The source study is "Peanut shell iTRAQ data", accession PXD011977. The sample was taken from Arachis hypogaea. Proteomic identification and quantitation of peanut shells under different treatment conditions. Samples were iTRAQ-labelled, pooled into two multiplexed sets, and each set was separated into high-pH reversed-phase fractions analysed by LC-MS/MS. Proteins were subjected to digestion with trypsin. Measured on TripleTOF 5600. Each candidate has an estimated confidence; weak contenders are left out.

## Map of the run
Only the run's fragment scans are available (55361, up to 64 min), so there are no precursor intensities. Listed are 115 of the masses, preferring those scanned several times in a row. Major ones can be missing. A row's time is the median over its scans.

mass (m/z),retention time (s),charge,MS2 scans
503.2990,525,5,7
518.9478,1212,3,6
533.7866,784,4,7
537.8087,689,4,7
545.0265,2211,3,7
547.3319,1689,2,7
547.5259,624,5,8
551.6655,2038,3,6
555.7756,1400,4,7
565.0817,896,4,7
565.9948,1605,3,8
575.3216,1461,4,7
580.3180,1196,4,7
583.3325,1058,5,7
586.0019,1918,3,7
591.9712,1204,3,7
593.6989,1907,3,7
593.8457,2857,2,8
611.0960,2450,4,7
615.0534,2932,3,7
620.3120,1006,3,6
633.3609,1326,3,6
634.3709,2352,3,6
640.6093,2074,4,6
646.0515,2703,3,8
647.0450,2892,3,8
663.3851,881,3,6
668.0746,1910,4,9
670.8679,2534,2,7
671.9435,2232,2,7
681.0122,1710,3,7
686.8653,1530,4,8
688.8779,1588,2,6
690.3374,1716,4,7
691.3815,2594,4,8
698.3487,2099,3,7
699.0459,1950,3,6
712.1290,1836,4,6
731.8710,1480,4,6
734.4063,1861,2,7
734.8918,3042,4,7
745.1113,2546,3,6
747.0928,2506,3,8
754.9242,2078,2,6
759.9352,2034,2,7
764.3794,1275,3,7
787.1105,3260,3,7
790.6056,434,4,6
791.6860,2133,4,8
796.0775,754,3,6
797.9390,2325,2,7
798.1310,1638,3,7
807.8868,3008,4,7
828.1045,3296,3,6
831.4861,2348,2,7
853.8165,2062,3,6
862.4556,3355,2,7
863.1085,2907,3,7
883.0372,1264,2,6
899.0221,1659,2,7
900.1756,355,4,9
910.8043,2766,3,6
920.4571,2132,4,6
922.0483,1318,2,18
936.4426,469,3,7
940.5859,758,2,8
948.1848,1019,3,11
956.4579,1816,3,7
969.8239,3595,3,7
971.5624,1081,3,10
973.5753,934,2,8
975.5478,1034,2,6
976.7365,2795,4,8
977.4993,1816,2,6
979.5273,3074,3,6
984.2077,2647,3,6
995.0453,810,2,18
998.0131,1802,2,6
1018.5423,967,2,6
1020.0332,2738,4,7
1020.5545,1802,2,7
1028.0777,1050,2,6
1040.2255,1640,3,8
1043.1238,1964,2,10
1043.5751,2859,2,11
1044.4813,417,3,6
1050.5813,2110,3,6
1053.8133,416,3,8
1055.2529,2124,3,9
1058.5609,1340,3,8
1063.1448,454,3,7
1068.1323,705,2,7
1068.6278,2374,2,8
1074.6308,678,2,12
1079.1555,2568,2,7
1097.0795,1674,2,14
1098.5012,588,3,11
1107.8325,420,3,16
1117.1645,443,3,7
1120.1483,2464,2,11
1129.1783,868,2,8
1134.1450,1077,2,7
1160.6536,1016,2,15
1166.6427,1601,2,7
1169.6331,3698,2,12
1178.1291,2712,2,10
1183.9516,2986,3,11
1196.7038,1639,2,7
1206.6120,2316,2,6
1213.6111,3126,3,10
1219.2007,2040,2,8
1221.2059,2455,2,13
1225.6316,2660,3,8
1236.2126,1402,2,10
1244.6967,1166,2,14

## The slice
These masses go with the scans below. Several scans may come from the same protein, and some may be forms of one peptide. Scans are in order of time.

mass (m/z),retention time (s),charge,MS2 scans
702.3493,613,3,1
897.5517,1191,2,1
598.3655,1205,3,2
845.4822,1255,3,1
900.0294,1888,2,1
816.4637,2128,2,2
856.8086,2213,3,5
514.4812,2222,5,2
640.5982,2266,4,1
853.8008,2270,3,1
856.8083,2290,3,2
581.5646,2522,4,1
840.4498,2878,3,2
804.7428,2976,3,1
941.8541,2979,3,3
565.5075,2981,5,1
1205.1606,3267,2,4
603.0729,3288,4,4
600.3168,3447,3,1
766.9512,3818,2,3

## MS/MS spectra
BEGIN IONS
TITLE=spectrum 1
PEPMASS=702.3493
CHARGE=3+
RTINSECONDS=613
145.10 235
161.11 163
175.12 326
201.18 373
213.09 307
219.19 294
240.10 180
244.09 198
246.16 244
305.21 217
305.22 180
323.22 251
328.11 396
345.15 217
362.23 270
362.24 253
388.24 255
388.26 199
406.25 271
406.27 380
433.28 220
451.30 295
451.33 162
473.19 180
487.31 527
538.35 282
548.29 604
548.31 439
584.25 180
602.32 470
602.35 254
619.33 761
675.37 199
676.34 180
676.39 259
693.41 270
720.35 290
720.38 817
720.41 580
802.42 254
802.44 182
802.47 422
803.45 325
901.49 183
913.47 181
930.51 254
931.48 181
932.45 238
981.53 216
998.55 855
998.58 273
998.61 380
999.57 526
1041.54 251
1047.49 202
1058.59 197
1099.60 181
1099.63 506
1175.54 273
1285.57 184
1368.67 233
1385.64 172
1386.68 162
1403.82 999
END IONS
Best match: [iTRAQ8plex]-GADATPDDQQTVDQIAR (99%)
From: Plastid lipid-associated protein/fibrillin conserved domain-containing protein (Ahy_B10g101384, A0A444WZE0)
Fragment ions:
175.12,y1
246.16,y2
305.21,cleaved tag
328.11,int PDD
362.23,b1
433.28,b2
548.29,b3
602.32,y5
619.33,b4
720.38,b5
802.44,y7
913.47,y8-NH3
930.51,y8
932.45,b7
1041.54,y9-NH3
1047.49,b8
1175.54,b9
1285.57,b10-H2O
1385.64,y12

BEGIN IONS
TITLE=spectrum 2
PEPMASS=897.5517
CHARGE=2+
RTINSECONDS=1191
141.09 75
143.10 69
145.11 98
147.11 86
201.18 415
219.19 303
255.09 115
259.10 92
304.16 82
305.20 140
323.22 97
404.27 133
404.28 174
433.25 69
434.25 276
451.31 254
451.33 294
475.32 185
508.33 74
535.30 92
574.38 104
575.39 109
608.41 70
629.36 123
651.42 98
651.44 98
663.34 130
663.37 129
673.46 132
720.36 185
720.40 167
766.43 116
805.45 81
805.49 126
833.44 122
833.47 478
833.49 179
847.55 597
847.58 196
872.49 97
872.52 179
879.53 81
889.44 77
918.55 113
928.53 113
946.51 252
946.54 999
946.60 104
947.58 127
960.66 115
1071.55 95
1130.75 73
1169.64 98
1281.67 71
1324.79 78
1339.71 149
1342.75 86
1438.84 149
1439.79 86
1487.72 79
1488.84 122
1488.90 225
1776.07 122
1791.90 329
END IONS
Best match: [iTRAQ8plex]-ETQGLIPVTVK[iTRAQ8plex] picked at isotope +1 (99%)
From: Replication protein A C-terminal domain-containing protein (Ahy_B06g085469, A0A444YUM3)
Fragment ions:
434.25,b1
451.33,y1
535.30,b2
651.44,y3
663.37,b3
833.47,b5
847.55,y5
928.53,b6-H2O
946.54,b6
960.66,y6
1130.75,y8
1324.79,b10-H2O

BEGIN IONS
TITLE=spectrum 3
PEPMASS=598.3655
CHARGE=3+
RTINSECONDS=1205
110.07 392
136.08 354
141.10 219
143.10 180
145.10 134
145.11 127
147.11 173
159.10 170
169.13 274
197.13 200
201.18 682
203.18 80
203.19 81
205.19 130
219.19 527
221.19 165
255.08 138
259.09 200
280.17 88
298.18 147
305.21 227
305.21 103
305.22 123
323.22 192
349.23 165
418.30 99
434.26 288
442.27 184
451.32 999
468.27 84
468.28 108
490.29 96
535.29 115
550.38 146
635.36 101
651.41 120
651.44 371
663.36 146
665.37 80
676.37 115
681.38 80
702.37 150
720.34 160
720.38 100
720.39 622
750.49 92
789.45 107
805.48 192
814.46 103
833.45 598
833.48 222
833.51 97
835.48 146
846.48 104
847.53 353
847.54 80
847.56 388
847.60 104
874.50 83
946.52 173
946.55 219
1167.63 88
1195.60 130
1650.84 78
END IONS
Best match: [iTRAQ8plex]-ETQGLIPVTVK[iTRAQ8plex] (99%)
From: Replication protein A C-terminal domain-containing protein (Ahy_B06g085469, A0A444YUM3)
Fragment ions:
305.21,cleaved tag
434.26,b1
451.32,y1
535.29,b2
550.38,y2
635.36,a3
651.44,y3
663.36,b3
702.37,b4-H2O
720.39,b4
750.49,y4
805.48,a5
833.45,b5
847.56,y5
946.55,b6

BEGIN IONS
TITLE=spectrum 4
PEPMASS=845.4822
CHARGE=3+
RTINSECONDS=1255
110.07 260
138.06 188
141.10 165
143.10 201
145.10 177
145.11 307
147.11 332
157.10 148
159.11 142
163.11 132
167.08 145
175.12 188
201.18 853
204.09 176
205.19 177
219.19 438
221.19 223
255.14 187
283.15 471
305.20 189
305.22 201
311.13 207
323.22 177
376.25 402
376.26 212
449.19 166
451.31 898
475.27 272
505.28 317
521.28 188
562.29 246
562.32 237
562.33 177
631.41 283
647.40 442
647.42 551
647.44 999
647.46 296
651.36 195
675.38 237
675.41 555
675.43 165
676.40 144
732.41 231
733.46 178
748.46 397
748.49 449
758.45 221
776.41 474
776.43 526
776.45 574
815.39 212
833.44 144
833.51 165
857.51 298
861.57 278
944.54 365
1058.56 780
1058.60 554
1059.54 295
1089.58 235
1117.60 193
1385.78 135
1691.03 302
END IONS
Best match: [iTRAQ8plex]-AEGITPANPSSGSSLITPVK[iTRAQ8plex] (99%)
From: Replication protein A C-terminal domain-containing protein (Ahy_B06g085469, A0A444YUM3)
Fragment ions:
376.25,b1
451.31,y1
505.28,b2
562.32,b3
647.40,a4
647.44,y3
675.41,b4
748.49,y4
758.45,b5-H2O
776.45,b5
861.57,y5
944.54,b7
1058.56,b8

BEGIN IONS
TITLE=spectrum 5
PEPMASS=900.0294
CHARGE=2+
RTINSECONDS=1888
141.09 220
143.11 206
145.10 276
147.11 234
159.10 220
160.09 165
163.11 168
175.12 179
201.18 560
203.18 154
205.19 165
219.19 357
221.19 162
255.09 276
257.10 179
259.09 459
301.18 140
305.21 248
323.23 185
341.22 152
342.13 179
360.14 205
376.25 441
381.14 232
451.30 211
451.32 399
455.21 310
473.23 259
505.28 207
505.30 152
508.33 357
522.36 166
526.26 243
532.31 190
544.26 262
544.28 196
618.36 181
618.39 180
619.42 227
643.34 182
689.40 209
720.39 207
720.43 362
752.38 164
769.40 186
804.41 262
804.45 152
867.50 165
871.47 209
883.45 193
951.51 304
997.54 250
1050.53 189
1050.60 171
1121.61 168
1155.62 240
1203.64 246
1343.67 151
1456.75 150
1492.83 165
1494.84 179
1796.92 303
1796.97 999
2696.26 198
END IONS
Best match: [iTRAQ8plex]-AEIADFVAINK[iTRAQ8plex] (90%)
From: Protein disulfide-isomerase (Ahy_A03g016881, A0A445E4K7)
Fragment ions:
376.25,b1
451.32,y1
505.28,b2
618.39,b3
689.40,b4
804.45,b5
951.51,b6
1121.61,b8

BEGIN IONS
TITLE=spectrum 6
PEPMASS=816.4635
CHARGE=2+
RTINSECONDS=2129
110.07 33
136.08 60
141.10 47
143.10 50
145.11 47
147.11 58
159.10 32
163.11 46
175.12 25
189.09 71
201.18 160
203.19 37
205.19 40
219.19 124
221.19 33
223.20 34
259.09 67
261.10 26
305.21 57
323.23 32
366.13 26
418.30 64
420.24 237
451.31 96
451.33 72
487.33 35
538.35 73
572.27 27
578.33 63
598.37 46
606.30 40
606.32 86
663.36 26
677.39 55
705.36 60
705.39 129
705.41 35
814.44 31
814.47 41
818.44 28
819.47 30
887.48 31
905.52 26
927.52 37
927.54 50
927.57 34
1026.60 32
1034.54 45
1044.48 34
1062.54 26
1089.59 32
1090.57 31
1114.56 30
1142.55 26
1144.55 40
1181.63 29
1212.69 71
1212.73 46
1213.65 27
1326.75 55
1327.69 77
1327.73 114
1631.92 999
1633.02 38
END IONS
Best match: [iTRAQ8plex]-DWVLSEFK[iTRAQ8plex] (99%)
From: RNA helicase (Ahy_A08g038947, A0A445BUS5)
Fragment ions:
305.21,cleaved tag
420.24,b1
578.33,a2
606.32,b2
677.39,a3
705.39,b3
814.47,y4
887.48,b5-H2O
927.54,y5
1026.60,y6
1034.54,b6
1181.63,b7
1212.69,y7
1631.92,parent

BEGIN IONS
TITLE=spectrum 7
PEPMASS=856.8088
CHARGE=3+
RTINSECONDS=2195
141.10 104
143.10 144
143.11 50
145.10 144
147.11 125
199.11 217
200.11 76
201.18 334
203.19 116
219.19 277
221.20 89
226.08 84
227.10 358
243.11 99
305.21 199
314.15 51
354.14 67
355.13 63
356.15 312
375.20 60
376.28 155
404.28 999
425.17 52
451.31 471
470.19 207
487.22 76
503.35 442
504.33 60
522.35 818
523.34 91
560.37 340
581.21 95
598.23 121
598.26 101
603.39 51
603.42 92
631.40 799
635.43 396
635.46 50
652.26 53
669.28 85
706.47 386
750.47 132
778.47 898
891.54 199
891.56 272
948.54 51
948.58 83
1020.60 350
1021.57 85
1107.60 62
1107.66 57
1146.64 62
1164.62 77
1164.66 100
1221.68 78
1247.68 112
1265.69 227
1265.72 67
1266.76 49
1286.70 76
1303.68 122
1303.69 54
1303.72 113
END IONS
Best match: [iTRAQ8plex]-VVGAFLESGTPEENQAIAK[iTRAQ8plex] (99%)
From: monodehydroascorbate reductase (NADH) (Ahy_A02g005596, A0A445E7N6)
Fragment ions:
199.11,int TP
227.10,int PE
243.11,int NQ
305.21,cleaved tag
356.15,int PEE
375.20,int VGAF
376.28,a1
404.28,b1
451.31,y1
470.19,int PEEN
503.35,b2
522.35,y2
560.37,b3
631.40,b4
635.43,y3
669.28,int PEENQA
706.47,y4
778.47,b5
891.56,b6
948.58,y6
1020.60,b7
1146.64,b9-H2O
1164.66,b9
1247.68,b10-H2O
1265.69,b10
1286.70,y9-NH3
1303.72,y9

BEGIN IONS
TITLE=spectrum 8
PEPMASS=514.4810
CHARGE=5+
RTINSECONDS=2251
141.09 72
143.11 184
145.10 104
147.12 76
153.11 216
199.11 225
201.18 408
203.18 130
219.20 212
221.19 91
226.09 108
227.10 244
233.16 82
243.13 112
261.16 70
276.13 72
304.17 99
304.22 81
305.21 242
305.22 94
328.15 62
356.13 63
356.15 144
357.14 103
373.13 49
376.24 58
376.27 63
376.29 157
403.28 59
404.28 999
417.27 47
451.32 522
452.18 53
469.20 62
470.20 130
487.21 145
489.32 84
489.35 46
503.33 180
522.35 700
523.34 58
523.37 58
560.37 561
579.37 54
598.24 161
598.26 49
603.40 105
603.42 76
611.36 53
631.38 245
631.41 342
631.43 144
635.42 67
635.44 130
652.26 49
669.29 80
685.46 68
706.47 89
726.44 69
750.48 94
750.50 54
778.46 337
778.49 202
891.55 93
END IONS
Same neutral mass as scan 7, in a different charge state. The peaks in common include scan 7's b3, b4, b5, b6, y1, y2, y3 and y4.
Best match: [iTRAQ8plex]-VVGAFLESGTPEENQAIAK[iTRAQ8plex] (99%)
From: monodehydroascorbate reductase (NADH) (Ahy_A02g005596, A0A445E7N6)
Fragment ions:
305.21,cleaved tag
373.13,int EEN
376.29,a1
404.28,b1
451.32,y1
503.33,b2
522.35,y2
560.37,b3
598.24,int PEENQ
631.41,b4
635.44,y3
706.47,y4
750.48,a5
778.46,b5
891.55,b6

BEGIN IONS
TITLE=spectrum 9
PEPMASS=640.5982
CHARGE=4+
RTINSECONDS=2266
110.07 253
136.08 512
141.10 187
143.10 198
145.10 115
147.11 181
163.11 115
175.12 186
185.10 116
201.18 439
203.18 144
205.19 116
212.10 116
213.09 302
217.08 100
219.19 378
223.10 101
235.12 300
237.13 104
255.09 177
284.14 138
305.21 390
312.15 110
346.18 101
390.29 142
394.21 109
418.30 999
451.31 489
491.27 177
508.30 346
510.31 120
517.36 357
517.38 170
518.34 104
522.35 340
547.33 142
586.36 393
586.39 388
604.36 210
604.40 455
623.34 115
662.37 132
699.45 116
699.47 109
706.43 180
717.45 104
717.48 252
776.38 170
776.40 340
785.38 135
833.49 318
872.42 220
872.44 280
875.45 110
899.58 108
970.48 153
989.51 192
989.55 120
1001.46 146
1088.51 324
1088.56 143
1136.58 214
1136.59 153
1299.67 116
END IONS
Best match: [iTRAQ8plex]-LEDNVNFYQTVVPDVAK[iTRAQ8plex] (99%)
From: Protein disulfide-isomerase (Ahy_A03g016881, A0A445E4K7)
Fragment ions:
136.08,immonium Y
305.21,cleaved tag
312.15,int VPD
390.29,a1
418.30,b1
451.31,y1
522.35,y2
547.33,b2
604.40,y3-NH3
662.37,b3
776.40,b4
833.49,y5
875.45,b5
989.51,b6
1136.59,b7
1299.67,b8

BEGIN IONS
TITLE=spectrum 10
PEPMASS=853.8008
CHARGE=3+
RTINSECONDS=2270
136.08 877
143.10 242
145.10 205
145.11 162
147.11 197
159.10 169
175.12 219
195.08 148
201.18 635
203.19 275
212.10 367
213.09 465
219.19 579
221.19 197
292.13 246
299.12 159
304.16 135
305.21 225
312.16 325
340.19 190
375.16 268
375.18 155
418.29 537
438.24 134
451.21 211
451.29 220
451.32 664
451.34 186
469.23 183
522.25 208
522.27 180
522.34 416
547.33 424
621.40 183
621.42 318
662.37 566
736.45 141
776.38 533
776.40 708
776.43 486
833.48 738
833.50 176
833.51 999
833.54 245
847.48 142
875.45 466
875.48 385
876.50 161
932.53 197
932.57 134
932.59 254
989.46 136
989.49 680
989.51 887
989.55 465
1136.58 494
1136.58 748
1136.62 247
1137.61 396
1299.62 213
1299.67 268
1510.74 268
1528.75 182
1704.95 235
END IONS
The same neutral mass as scan 9, in a different charge state and at about the same time. Recurring here: that scan's b2, b3, b4, b6, b7, b8, y1 and y5.
Best match: [iTRAQ8plex]-LEDNVNFYQTVVPDVAK[iTRAQ8plex] (99%)
From: Protein disulfide-isomerase (Ahy_A03g016881, A0A445E4K7)
Fragment ions:
136.08,immonium Y
312.16,int VPD
418.29,b1
451.32,y1
547.33,b2
621.42,y3
662.37,b3
736.45,y4
776.40,b4
833.50,y5
847.48,a5
875.48,b5
932.57,y6
989.51,b6
1136.58,b7
1299.67,b8
1510.74,b10-H2O
1528.75,b10

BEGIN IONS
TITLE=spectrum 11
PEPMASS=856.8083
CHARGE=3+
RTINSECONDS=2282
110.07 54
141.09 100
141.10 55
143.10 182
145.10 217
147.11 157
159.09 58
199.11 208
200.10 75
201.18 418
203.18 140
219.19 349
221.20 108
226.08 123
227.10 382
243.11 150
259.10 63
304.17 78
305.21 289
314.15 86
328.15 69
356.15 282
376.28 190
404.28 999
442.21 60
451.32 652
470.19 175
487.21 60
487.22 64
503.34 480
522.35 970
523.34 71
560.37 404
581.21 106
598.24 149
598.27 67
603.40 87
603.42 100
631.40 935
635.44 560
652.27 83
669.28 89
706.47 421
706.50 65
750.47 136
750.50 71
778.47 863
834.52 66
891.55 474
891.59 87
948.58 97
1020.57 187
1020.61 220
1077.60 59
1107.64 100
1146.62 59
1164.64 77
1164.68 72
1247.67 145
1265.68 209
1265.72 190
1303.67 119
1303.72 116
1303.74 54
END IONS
The same precursor as scan 7. Recurring here: scan 7's b9, b10, y1, y2, y3, y4, y6 and y9.
Best match: [iTRAQ8plex]-VVGAFLESGTPEENQAIAK[iTRAQ8plex] (99%)
From: monodehydroascorbate reductase (NADH) (Ahy_A02g005596, A0A445E7N6)
Fragment ions:
200.10,int QA
243.11,int NQ
305.21,cleaved tag
314.15,int NQA
356.15,int PEE
376.28,a1
404.28,b1
451.32,y1
503.34,b2
522.35,y2
560.37,b3
598.24,int PEENQ
631.40,b4
635.44,y3
669.28,int PEENQA
706.47,y4
778.47,b5
834.52,y5
891.55,b6
948.58,y6
1020.61,b7
1077.60,y7
1107.64,b8
1164.64,b9
1265.72,b10
1303.72,y9

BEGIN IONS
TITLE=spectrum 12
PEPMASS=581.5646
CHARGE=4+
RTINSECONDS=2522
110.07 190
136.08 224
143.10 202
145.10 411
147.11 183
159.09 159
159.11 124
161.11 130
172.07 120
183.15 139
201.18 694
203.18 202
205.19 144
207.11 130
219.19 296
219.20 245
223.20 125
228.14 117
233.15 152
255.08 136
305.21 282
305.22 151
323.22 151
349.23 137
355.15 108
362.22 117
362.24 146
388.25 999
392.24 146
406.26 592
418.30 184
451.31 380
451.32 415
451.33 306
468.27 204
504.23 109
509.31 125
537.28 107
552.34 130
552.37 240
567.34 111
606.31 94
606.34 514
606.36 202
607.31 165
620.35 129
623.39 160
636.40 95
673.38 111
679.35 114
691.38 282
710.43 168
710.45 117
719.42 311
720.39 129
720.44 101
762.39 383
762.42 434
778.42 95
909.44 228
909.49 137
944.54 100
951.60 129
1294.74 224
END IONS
Best match: [iTRAQ8plex]-TPMGAFVGNLSSFSATK[iTRAQ8plex] (99%)
From: Acetoacetyl-coenzyme A thiolase (ACAT, A0A0R4UZT6)
Fragment ions:
406.26,b1
451.32,y1
504.23,int PMGAF
552.37,y2
606.36,a3
673.38,b4-H2O
691.38,b4
710.43,y4
762.42,b5
909.49,b6
944.54,y6

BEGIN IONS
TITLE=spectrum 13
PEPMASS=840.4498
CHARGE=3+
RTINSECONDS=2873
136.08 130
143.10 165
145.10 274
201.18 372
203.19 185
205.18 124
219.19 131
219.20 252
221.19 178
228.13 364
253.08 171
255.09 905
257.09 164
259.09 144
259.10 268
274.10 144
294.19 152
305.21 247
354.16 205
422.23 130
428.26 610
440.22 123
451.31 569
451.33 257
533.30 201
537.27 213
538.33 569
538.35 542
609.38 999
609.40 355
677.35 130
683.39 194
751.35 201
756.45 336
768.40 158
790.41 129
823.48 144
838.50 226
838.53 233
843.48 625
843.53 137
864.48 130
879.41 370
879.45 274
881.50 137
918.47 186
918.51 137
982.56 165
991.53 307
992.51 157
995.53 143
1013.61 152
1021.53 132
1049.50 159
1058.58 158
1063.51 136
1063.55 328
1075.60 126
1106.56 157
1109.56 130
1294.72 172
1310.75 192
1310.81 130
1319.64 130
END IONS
Best match: VQPPVQDVDQLASEGLSFASK[iTRAQ8plex] (90%)
From: monodehydroascorbate reductase (NADH) (Ahy_A02g005596, A0A445E7N6)
Fragment ions:
228.13,b2
274.10,int SEG
305.21,cleaved tag
422.23,b4
451.31,y1
537.27,int PPVQD
538.35,y2
609.38,y3
756.45,y4
843.48,y5
1013.61,y7
1106.56,b10

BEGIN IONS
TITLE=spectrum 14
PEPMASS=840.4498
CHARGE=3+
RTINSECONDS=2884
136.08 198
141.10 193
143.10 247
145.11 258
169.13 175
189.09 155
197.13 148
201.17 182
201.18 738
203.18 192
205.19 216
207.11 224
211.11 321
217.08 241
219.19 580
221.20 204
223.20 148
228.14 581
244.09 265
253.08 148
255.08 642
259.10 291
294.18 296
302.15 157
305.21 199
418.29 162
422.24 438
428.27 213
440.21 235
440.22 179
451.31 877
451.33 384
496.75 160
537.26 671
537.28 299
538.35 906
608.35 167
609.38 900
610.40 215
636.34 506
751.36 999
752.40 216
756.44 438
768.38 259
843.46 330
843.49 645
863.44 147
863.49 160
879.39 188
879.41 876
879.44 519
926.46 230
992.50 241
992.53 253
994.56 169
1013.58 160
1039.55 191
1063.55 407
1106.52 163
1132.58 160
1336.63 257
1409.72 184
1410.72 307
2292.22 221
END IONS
The same precursor as scan 13 and at about the same time. Recurring here: that scan's b2, b4, y1, y2, y3, y4 and y5.
Best match: VQPPVQDVDQLASEGLSFASK[iTRAQ8plex] (90%)
From: monodehydroascorbate reductase (NADH) (Ahy_A02g005596, A0A445E7N6)
Fragment ions:
211.11,b2-NH3
228.14,b2
294.18,int PPV
305.21,cleaved tag
422.24,b4
440.21,int PVQD
451.31,y1
537.26,int PPVQD
538.35,y2
609.38,y3
756.44,y4
843.49,y5
863.44,b8
1013.58,y7
1106.52,b10
2292.22,y19

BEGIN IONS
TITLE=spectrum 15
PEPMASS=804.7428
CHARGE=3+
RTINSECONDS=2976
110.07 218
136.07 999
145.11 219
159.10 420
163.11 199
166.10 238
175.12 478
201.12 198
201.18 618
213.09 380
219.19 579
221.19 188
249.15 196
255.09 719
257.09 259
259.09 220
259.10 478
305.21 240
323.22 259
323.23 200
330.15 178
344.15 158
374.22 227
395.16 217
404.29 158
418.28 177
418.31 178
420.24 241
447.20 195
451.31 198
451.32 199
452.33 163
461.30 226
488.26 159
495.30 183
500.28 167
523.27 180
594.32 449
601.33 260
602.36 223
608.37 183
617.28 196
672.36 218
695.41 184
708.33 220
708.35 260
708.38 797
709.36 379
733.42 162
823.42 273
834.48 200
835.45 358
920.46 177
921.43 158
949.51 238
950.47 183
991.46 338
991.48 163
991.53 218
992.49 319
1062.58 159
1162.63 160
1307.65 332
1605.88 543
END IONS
Best match: [iTRAQ8plex]-SMANPDAINMINYALNQAR picked at isotope +1 (65%); or [iTRAQ8plex]-SMANPDAINMIN[Deamidated]YALNQAR (10%); or [iTRAQ8plex]-SMAN[Deamidated]PDAINMINYALNQAR (10%)
From: MalT-like TPR region domain-containing protein (Ahy_A04g019521, A0A445DG49)
Fragment ions, taking the likeliest candidate:
136.07,immonium Y
175.12,y1
305.21,cleaved tag
374.22,y3
488.26,y4
495.30,a2
523.27,y9-NH3^2+
594.32,b3
601.33,y5
708.35,b4
709.36,b4 13C
835.45,y7
920.46,b6
991.48,b7
992.49,b7 13C
1062.58,y9
1307.65,y11

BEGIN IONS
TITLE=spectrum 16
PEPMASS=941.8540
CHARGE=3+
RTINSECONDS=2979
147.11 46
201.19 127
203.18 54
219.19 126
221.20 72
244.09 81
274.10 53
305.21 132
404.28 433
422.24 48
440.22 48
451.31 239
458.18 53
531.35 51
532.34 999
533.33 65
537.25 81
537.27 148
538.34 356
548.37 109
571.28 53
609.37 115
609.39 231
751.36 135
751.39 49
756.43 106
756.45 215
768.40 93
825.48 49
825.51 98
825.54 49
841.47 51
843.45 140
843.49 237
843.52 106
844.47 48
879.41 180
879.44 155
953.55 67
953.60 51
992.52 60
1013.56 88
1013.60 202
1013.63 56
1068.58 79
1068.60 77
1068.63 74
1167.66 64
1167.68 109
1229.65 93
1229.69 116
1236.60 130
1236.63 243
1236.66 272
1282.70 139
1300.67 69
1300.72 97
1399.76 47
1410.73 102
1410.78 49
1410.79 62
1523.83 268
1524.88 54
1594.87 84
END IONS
Compared with scan 13, the neutral mass is about 304.21 Da heavier. Recurring here: that scan's y1, y2, y3, y4, y5 and y7. Moved by the same mass: scan 13's b2 to 532.34.
Best match: [iTRAQ8plex]-VQPPVQDVDQLASEGLSFASK[iTRAQ8plex] (99%)
From: monodehydroascorbate reductase (NADH) (Ahy_A02g005596, A0A445E7N6)
Fragment ions:
244.09,int QD
274.10,int SEG
305.21,cleaved tag
404.28,b1
422.24,y5^2+
451.31,y1
532.34,b2
538.34,y2
609.39,y3
756.45,y4
825.48,y5-H2O
825.51,b5
843.49,y5
1013.60,y7
1068.60,b7
1167.66,b8
1229.65,y9
1282.70,b9
1300.72,y10
1410.73,b10
1523.83,b11
1594.87,b12

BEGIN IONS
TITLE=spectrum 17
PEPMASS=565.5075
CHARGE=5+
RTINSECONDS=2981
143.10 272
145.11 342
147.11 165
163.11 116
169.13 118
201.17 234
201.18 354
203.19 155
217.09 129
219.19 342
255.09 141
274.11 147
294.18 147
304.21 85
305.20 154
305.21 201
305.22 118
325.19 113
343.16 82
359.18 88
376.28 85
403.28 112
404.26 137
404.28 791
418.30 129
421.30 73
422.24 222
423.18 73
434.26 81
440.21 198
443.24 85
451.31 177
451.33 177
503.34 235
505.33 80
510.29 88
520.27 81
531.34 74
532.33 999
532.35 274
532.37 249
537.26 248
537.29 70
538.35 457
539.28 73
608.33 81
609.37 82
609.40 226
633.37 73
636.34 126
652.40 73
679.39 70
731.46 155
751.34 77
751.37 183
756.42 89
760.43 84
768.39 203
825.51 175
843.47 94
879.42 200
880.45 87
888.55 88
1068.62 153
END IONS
The same neutral mass as scan 16, in a different charge state and at about the same time. Recurring here: that scan's b1, b2, b5, y2 and y5^2+.
Best match: [iTRAQ8plex]-VQPPVQDVDQLASEGLSFASK[iTRAQ8plex] (90%)
From: monodehydroascorbate reductase (NADH) (Ahy_A02g005596, A0A445E7N6)
Fragment ions:
305.20,y3^2+
343.16,int VQD
376.28,a1
404.28,b1
422.24,y5^2+
440.21,int PVQD
532.33,b2
538.35,y2
539.28,int PVQDV
825.51,b5

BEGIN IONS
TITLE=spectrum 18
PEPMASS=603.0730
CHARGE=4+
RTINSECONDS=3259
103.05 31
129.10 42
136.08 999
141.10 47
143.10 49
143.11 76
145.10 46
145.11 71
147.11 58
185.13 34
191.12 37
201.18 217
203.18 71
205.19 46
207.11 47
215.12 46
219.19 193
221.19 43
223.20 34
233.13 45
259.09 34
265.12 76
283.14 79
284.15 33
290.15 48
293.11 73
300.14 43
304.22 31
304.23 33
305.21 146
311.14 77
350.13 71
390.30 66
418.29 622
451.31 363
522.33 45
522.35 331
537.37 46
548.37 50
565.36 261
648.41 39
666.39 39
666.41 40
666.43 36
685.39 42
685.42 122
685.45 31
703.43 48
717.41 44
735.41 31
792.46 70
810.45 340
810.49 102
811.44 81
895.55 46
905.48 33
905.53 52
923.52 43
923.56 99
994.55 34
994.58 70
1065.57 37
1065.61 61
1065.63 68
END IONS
Best match: [iTRAQ8plex]-LFTSGIAAFYEGYYAK[iTRAQ8plex] (99%)
From: monodehydroascorbate reductase (NADH) (Ahy_A02g005596, A0A445E7N6)
Fragment ions:
136.08,immonium Y
185.13,int IA
283.14,int FY-CO
290.15,int AAF
311.14,int FY
350.13,int YEG
390.30,a1
418.29,b1
451.31,y1
522.35,y2
537.37,a2
565.36,b2
648.41,b3-H2O
666.41,b3
685.42,y3
792.46,b5-H2O
810.45,b5
895.55,a6
905.53,b6-H2O
923.56,b6
994.58,b7
1065.63,b8

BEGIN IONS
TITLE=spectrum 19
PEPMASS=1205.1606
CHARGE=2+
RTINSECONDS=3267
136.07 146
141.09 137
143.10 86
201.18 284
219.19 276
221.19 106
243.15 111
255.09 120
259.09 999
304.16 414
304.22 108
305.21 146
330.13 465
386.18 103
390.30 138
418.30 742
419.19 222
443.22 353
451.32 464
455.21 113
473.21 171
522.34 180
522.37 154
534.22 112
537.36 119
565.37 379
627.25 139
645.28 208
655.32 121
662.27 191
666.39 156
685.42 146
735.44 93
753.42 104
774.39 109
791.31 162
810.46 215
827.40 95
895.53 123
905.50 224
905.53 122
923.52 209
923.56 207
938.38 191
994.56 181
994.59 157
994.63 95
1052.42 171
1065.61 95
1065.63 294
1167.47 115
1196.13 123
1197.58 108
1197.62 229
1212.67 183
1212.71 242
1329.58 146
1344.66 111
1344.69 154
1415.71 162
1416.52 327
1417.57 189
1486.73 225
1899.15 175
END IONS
The same neutral mass as scan 18, in a different charge state and at about the same time. Shared peaks include scan 18's b1, b2, b5, b6, b7, b8, y1 and y3.
Best match: [iTRAQ8plex]-LFTSGIAAFYEGYYAK[iTRAQ8plex] (99%)
From: monodehydroascorbate reductase (NADH) (Ahy_A02g005596, A0A445E7N6)
Fragment ions:
136.07,immonium Y
390.30,a1
418.30,b1
451.32,y1
537.36,a2
565.37,b2
685.42,y3
735.44,b4-H2O
810.46,b5
905.50,y5
905.53,b6-H2O
923.56,b6
994.59,b7
1065.63,b8
1196.13,parent-H2O^2+
1197.62,y7
1212.71,b9
1344.69,y8
1415.71,y9
1486.73,y10

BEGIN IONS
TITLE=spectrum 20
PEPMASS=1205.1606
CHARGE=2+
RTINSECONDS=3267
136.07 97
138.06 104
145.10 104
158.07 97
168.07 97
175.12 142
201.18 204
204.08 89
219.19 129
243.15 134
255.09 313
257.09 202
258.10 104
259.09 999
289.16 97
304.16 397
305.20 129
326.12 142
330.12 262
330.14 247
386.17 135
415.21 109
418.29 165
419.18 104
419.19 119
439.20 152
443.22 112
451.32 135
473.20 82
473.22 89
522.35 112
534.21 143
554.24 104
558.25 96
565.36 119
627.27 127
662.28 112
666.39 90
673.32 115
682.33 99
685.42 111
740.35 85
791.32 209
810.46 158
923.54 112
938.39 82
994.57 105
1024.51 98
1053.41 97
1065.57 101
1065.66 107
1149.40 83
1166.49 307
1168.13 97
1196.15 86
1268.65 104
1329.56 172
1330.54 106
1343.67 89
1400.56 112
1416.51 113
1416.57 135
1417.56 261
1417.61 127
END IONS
Same precursor as scan 19 and at about the same time. The peaks in common include that scan's b1, b2, b5, b7, y1 and y3.
Best match: [iTRAQ8plex]-LFTSGIAAFYEGYYAK[iTRAQ8plex] (90%)
From: monodehydroascorbate reductase (NADH) (Ahy_A02g005596, A0A445E7N6)
Fragment ions:
136.07,immonium Y
418.29,b1
451.32,y1
522.35,y2
565.36,b2
685.42,y3
810.46,b5
923.54,b6
994.57,b7
1196.15,parent-H2O^2+

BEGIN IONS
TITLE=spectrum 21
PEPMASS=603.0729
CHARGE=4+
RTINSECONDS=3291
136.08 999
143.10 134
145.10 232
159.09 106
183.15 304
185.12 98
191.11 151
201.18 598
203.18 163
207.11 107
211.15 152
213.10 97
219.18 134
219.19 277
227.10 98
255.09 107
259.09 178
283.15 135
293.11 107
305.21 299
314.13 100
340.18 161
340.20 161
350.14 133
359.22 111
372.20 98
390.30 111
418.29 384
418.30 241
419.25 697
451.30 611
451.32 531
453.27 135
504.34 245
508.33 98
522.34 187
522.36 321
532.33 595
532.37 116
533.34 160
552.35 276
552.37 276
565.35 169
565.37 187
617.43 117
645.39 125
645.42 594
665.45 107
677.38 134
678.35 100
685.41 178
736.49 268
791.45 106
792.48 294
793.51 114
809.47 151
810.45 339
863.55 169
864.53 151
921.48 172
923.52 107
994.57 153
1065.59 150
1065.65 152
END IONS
Same precursor as scan 18. The peaks in common include that scan's b1, b2, b5, b8, y1, y2 and y3.
Best match: [iTRAQ8plex]-LFTSGIAAFYEGYYAK[iTRAQ8plex] (90%)
From: monodehydroascorbate reductase (NADH) (Ahy_A02g005596, A0A445E7N6)
Fragment ions:
136.08,immonium Y
305.21,cleaved tag
350.14,int YEG
390.30,a1
418.30,b1
451.32,y1
522.36,y2
565.37,b2
685.41,y3
810.45,b5
1065.65,b8

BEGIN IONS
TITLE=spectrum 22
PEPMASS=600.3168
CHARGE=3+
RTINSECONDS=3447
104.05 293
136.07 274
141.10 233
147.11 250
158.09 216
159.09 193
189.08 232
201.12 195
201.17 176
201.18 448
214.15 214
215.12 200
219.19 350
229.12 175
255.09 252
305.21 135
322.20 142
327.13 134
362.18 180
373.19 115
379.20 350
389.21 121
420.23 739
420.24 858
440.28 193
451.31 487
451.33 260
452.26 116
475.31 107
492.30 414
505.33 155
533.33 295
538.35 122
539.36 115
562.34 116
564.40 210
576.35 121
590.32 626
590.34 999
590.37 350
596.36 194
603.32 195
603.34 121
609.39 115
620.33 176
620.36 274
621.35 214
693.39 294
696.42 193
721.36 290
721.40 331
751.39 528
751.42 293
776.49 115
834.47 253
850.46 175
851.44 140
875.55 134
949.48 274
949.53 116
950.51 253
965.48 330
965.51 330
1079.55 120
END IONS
Best match: [iTRAQ8plex]-DLGMLDVMQIFGR (99%)
From: RNA helicase (Ahy_B10g105285, A0A444X7M2)
Fragment ions:
104.05,immonium M
158.09,y1-NH3
215.12,y2-NH3
305.21,cleaved tag
362.18,y3-NH3
379.20,y3
420.24,b1
492.30,y4
505.33,a2
533.33,b2
562.34,a3
590.34,b3
603.32,y5-NH3
620.36,y5
751.39,y6
834.47,b5
850.46,y7
949.48,b6
965.48,y8

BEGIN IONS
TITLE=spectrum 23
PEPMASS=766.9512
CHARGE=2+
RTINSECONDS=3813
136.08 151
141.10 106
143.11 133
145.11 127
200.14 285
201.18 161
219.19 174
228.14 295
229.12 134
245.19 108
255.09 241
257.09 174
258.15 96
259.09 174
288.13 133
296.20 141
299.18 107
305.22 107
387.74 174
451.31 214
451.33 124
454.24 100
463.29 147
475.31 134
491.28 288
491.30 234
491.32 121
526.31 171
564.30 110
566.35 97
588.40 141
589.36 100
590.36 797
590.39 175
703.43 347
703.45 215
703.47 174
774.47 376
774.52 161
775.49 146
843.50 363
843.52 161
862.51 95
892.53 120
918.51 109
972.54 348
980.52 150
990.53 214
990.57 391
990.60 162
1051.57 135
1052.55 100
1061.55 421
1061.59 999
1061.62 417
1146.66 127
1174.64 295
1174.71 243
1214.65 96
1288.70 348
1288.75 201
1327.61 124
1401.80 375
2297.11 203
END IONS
Best match: [iTRAQ8plex]-WVLASEALNLL (99%)
From: Agenet domain-containing protein (Ahy_A09g044947, A0A445BL74)
Fragment ions:
245.19,y2
491.30,b1
590.36,b2
703.45,b3
774.47,b4
843.50,b5-H2O
972.54,b6-H2O
990.57,b6
1061.59,b7
1288.70,b9
1401.80,b10

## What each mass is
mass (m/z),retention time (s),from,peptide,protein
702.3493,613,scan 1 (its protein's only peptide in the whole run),[iTRAQ8plex]-GADATPDDQQTVDQIAR,Plastid lipid-associated protein/fibrillin conserved domain-containing protein (A0A444WZE0) (rests on one peptide)
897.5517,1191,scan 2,[iTRAQ8plex]-ETQGLIPVTVK[iTRAQ8plex] picked at isotope +1,Replication protein A C-terminal domain-containing protein (A0A444YUM3)
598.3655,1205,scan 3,[iTRAQ8plex]-ETQGLIPVTVK[iTRAQ8plex],Replication protein A C-terminal domain-containing protein (A0A444YUM3)
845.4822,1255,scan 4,[iTRAQ8plex]-AEGITPANPSSGSSLITPVK[iTRAQ8plex],Replication protein A C-terminal domain-containing protein (A0A444YUM3)
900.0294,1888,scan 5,[iTRAQ8plex]-AEIADFVAINK[iTRAQ8plex],Protein disulfide-isomerase (A0A445E4K7)
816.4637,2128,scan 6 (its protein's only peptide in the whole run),[iTRAQ8plex]-DWVLSEFK[iTRAQ8plex],RNA helicase (A0A445BUS5) (rests on one peptide)
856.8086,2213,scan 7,[iTRAQ8plex]-VVGAFLESGTPEENQAIAK[iTRAQ8plex],monodehydroascorbate reductase (NADH) (A0A445E7N6)
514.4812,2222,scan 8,[iTRAQ8plex]-VVGAFLESGTPEENQAIAK[iTRAQ8plex],monodehydroascorbate reductase (NADH) (A0A445E7N6)
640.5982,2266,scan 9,[iTRAQ8plex]-LEDNVNFYQTVVPDVAK[iTRAQ8plex],Protein disulfide-isomerase (A0A445E4K7)
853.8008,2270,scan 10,[iTRAQ8plex]-LEDNVNFYQTVVPDVAK[iTRAQ8plex],Protein disulfide-isomerase (A0A445E4K7)
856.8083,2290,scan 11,[iTRAQ8plex]-VVGAFLESGTPEENQAIAK[iTRAQ8plex],monodehydroascorbate reductase (NADH) (A0A445E7N6)
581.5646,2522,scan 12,[iTRAQ8plex]-TPMGAFVGNLSSFSATK[iTRAQ8plex],ACAT
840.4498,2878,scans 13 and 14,VQPPVQDVDQLASEGLSFASK[iTRAQ8plex],monodehydroascorbate reductase (NADH) (A0A445E7N6)
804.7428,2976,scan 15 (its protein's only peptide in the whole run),[iTRAQ8plex]-SMANPDAINMINYALNQAR picked at isotope +1 (modification uncertain),MalT-like TPR region domain-containing protein (A0A445DG49) (rests on one peptide)
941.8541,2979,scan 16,[iTRAQ8plex]-VQPPVQDVDQLASEGLSFASK[iTRAQ8plex],monodehydroascorbate reductase (NADH) (A0A445E7N6)
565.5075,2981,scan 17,[iTRAQ8plex]-VQPPVQDVDQLASEGLSFASK[iTRAQ8plex],monodehydroascorbate reductase (NADH) (A0A445E7N6)
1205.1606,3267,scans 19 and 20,[iTRAQ8plex]-LFTSGIAAFYEGYYAK[iTRAQ8plex],monodehydroascorbate reductase (NADH) (A0A445E7N6)
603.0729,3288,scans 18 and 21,[iTRAQ8plex]-LFTSGIAAFYEGYYAK[iTRAQ8plex],monodehydroascorbate reductase (NADH) (A0A445E7N6)
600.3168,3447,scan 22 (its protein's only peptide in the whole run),[iTRAQ8plex]-DLGMLDVMQIFGR,RNA helicase (A0A444X7M2) (rests on one peptide)
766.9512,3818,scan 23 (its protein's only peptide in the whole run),[iTRAQ8plex]-WVLASEALNLL,Agenet domain-containing protein (A0A445BL74) (rests on one peptide)

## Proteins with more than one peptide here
- Scans 2, 3 and 4: 2 peptides of Replication protein A C-terminal domain-containing protein (Ahy_B06g085469, A0A444YUM3). These scans cover residues 38-48 and 173-192 of its 279 residues.
- Scans 5, 9 and 10: 2 peptides of Protein disulfide-isomerase (Ahy_A03g016881, A0A445E4K7). These scans cover residues 304-320 and 353-363 of its 624 residues.
- Scans 7, 8, 11, 13, 14, 16, 17, 18, 19, 20 and 21: 3 peptides of monodehydroascorbate reductase (NADH) (Ahy_A02g005596, A0A445E7N6). These scans cover residues 201-216, 390-408 and 412-432 of its 433 residues.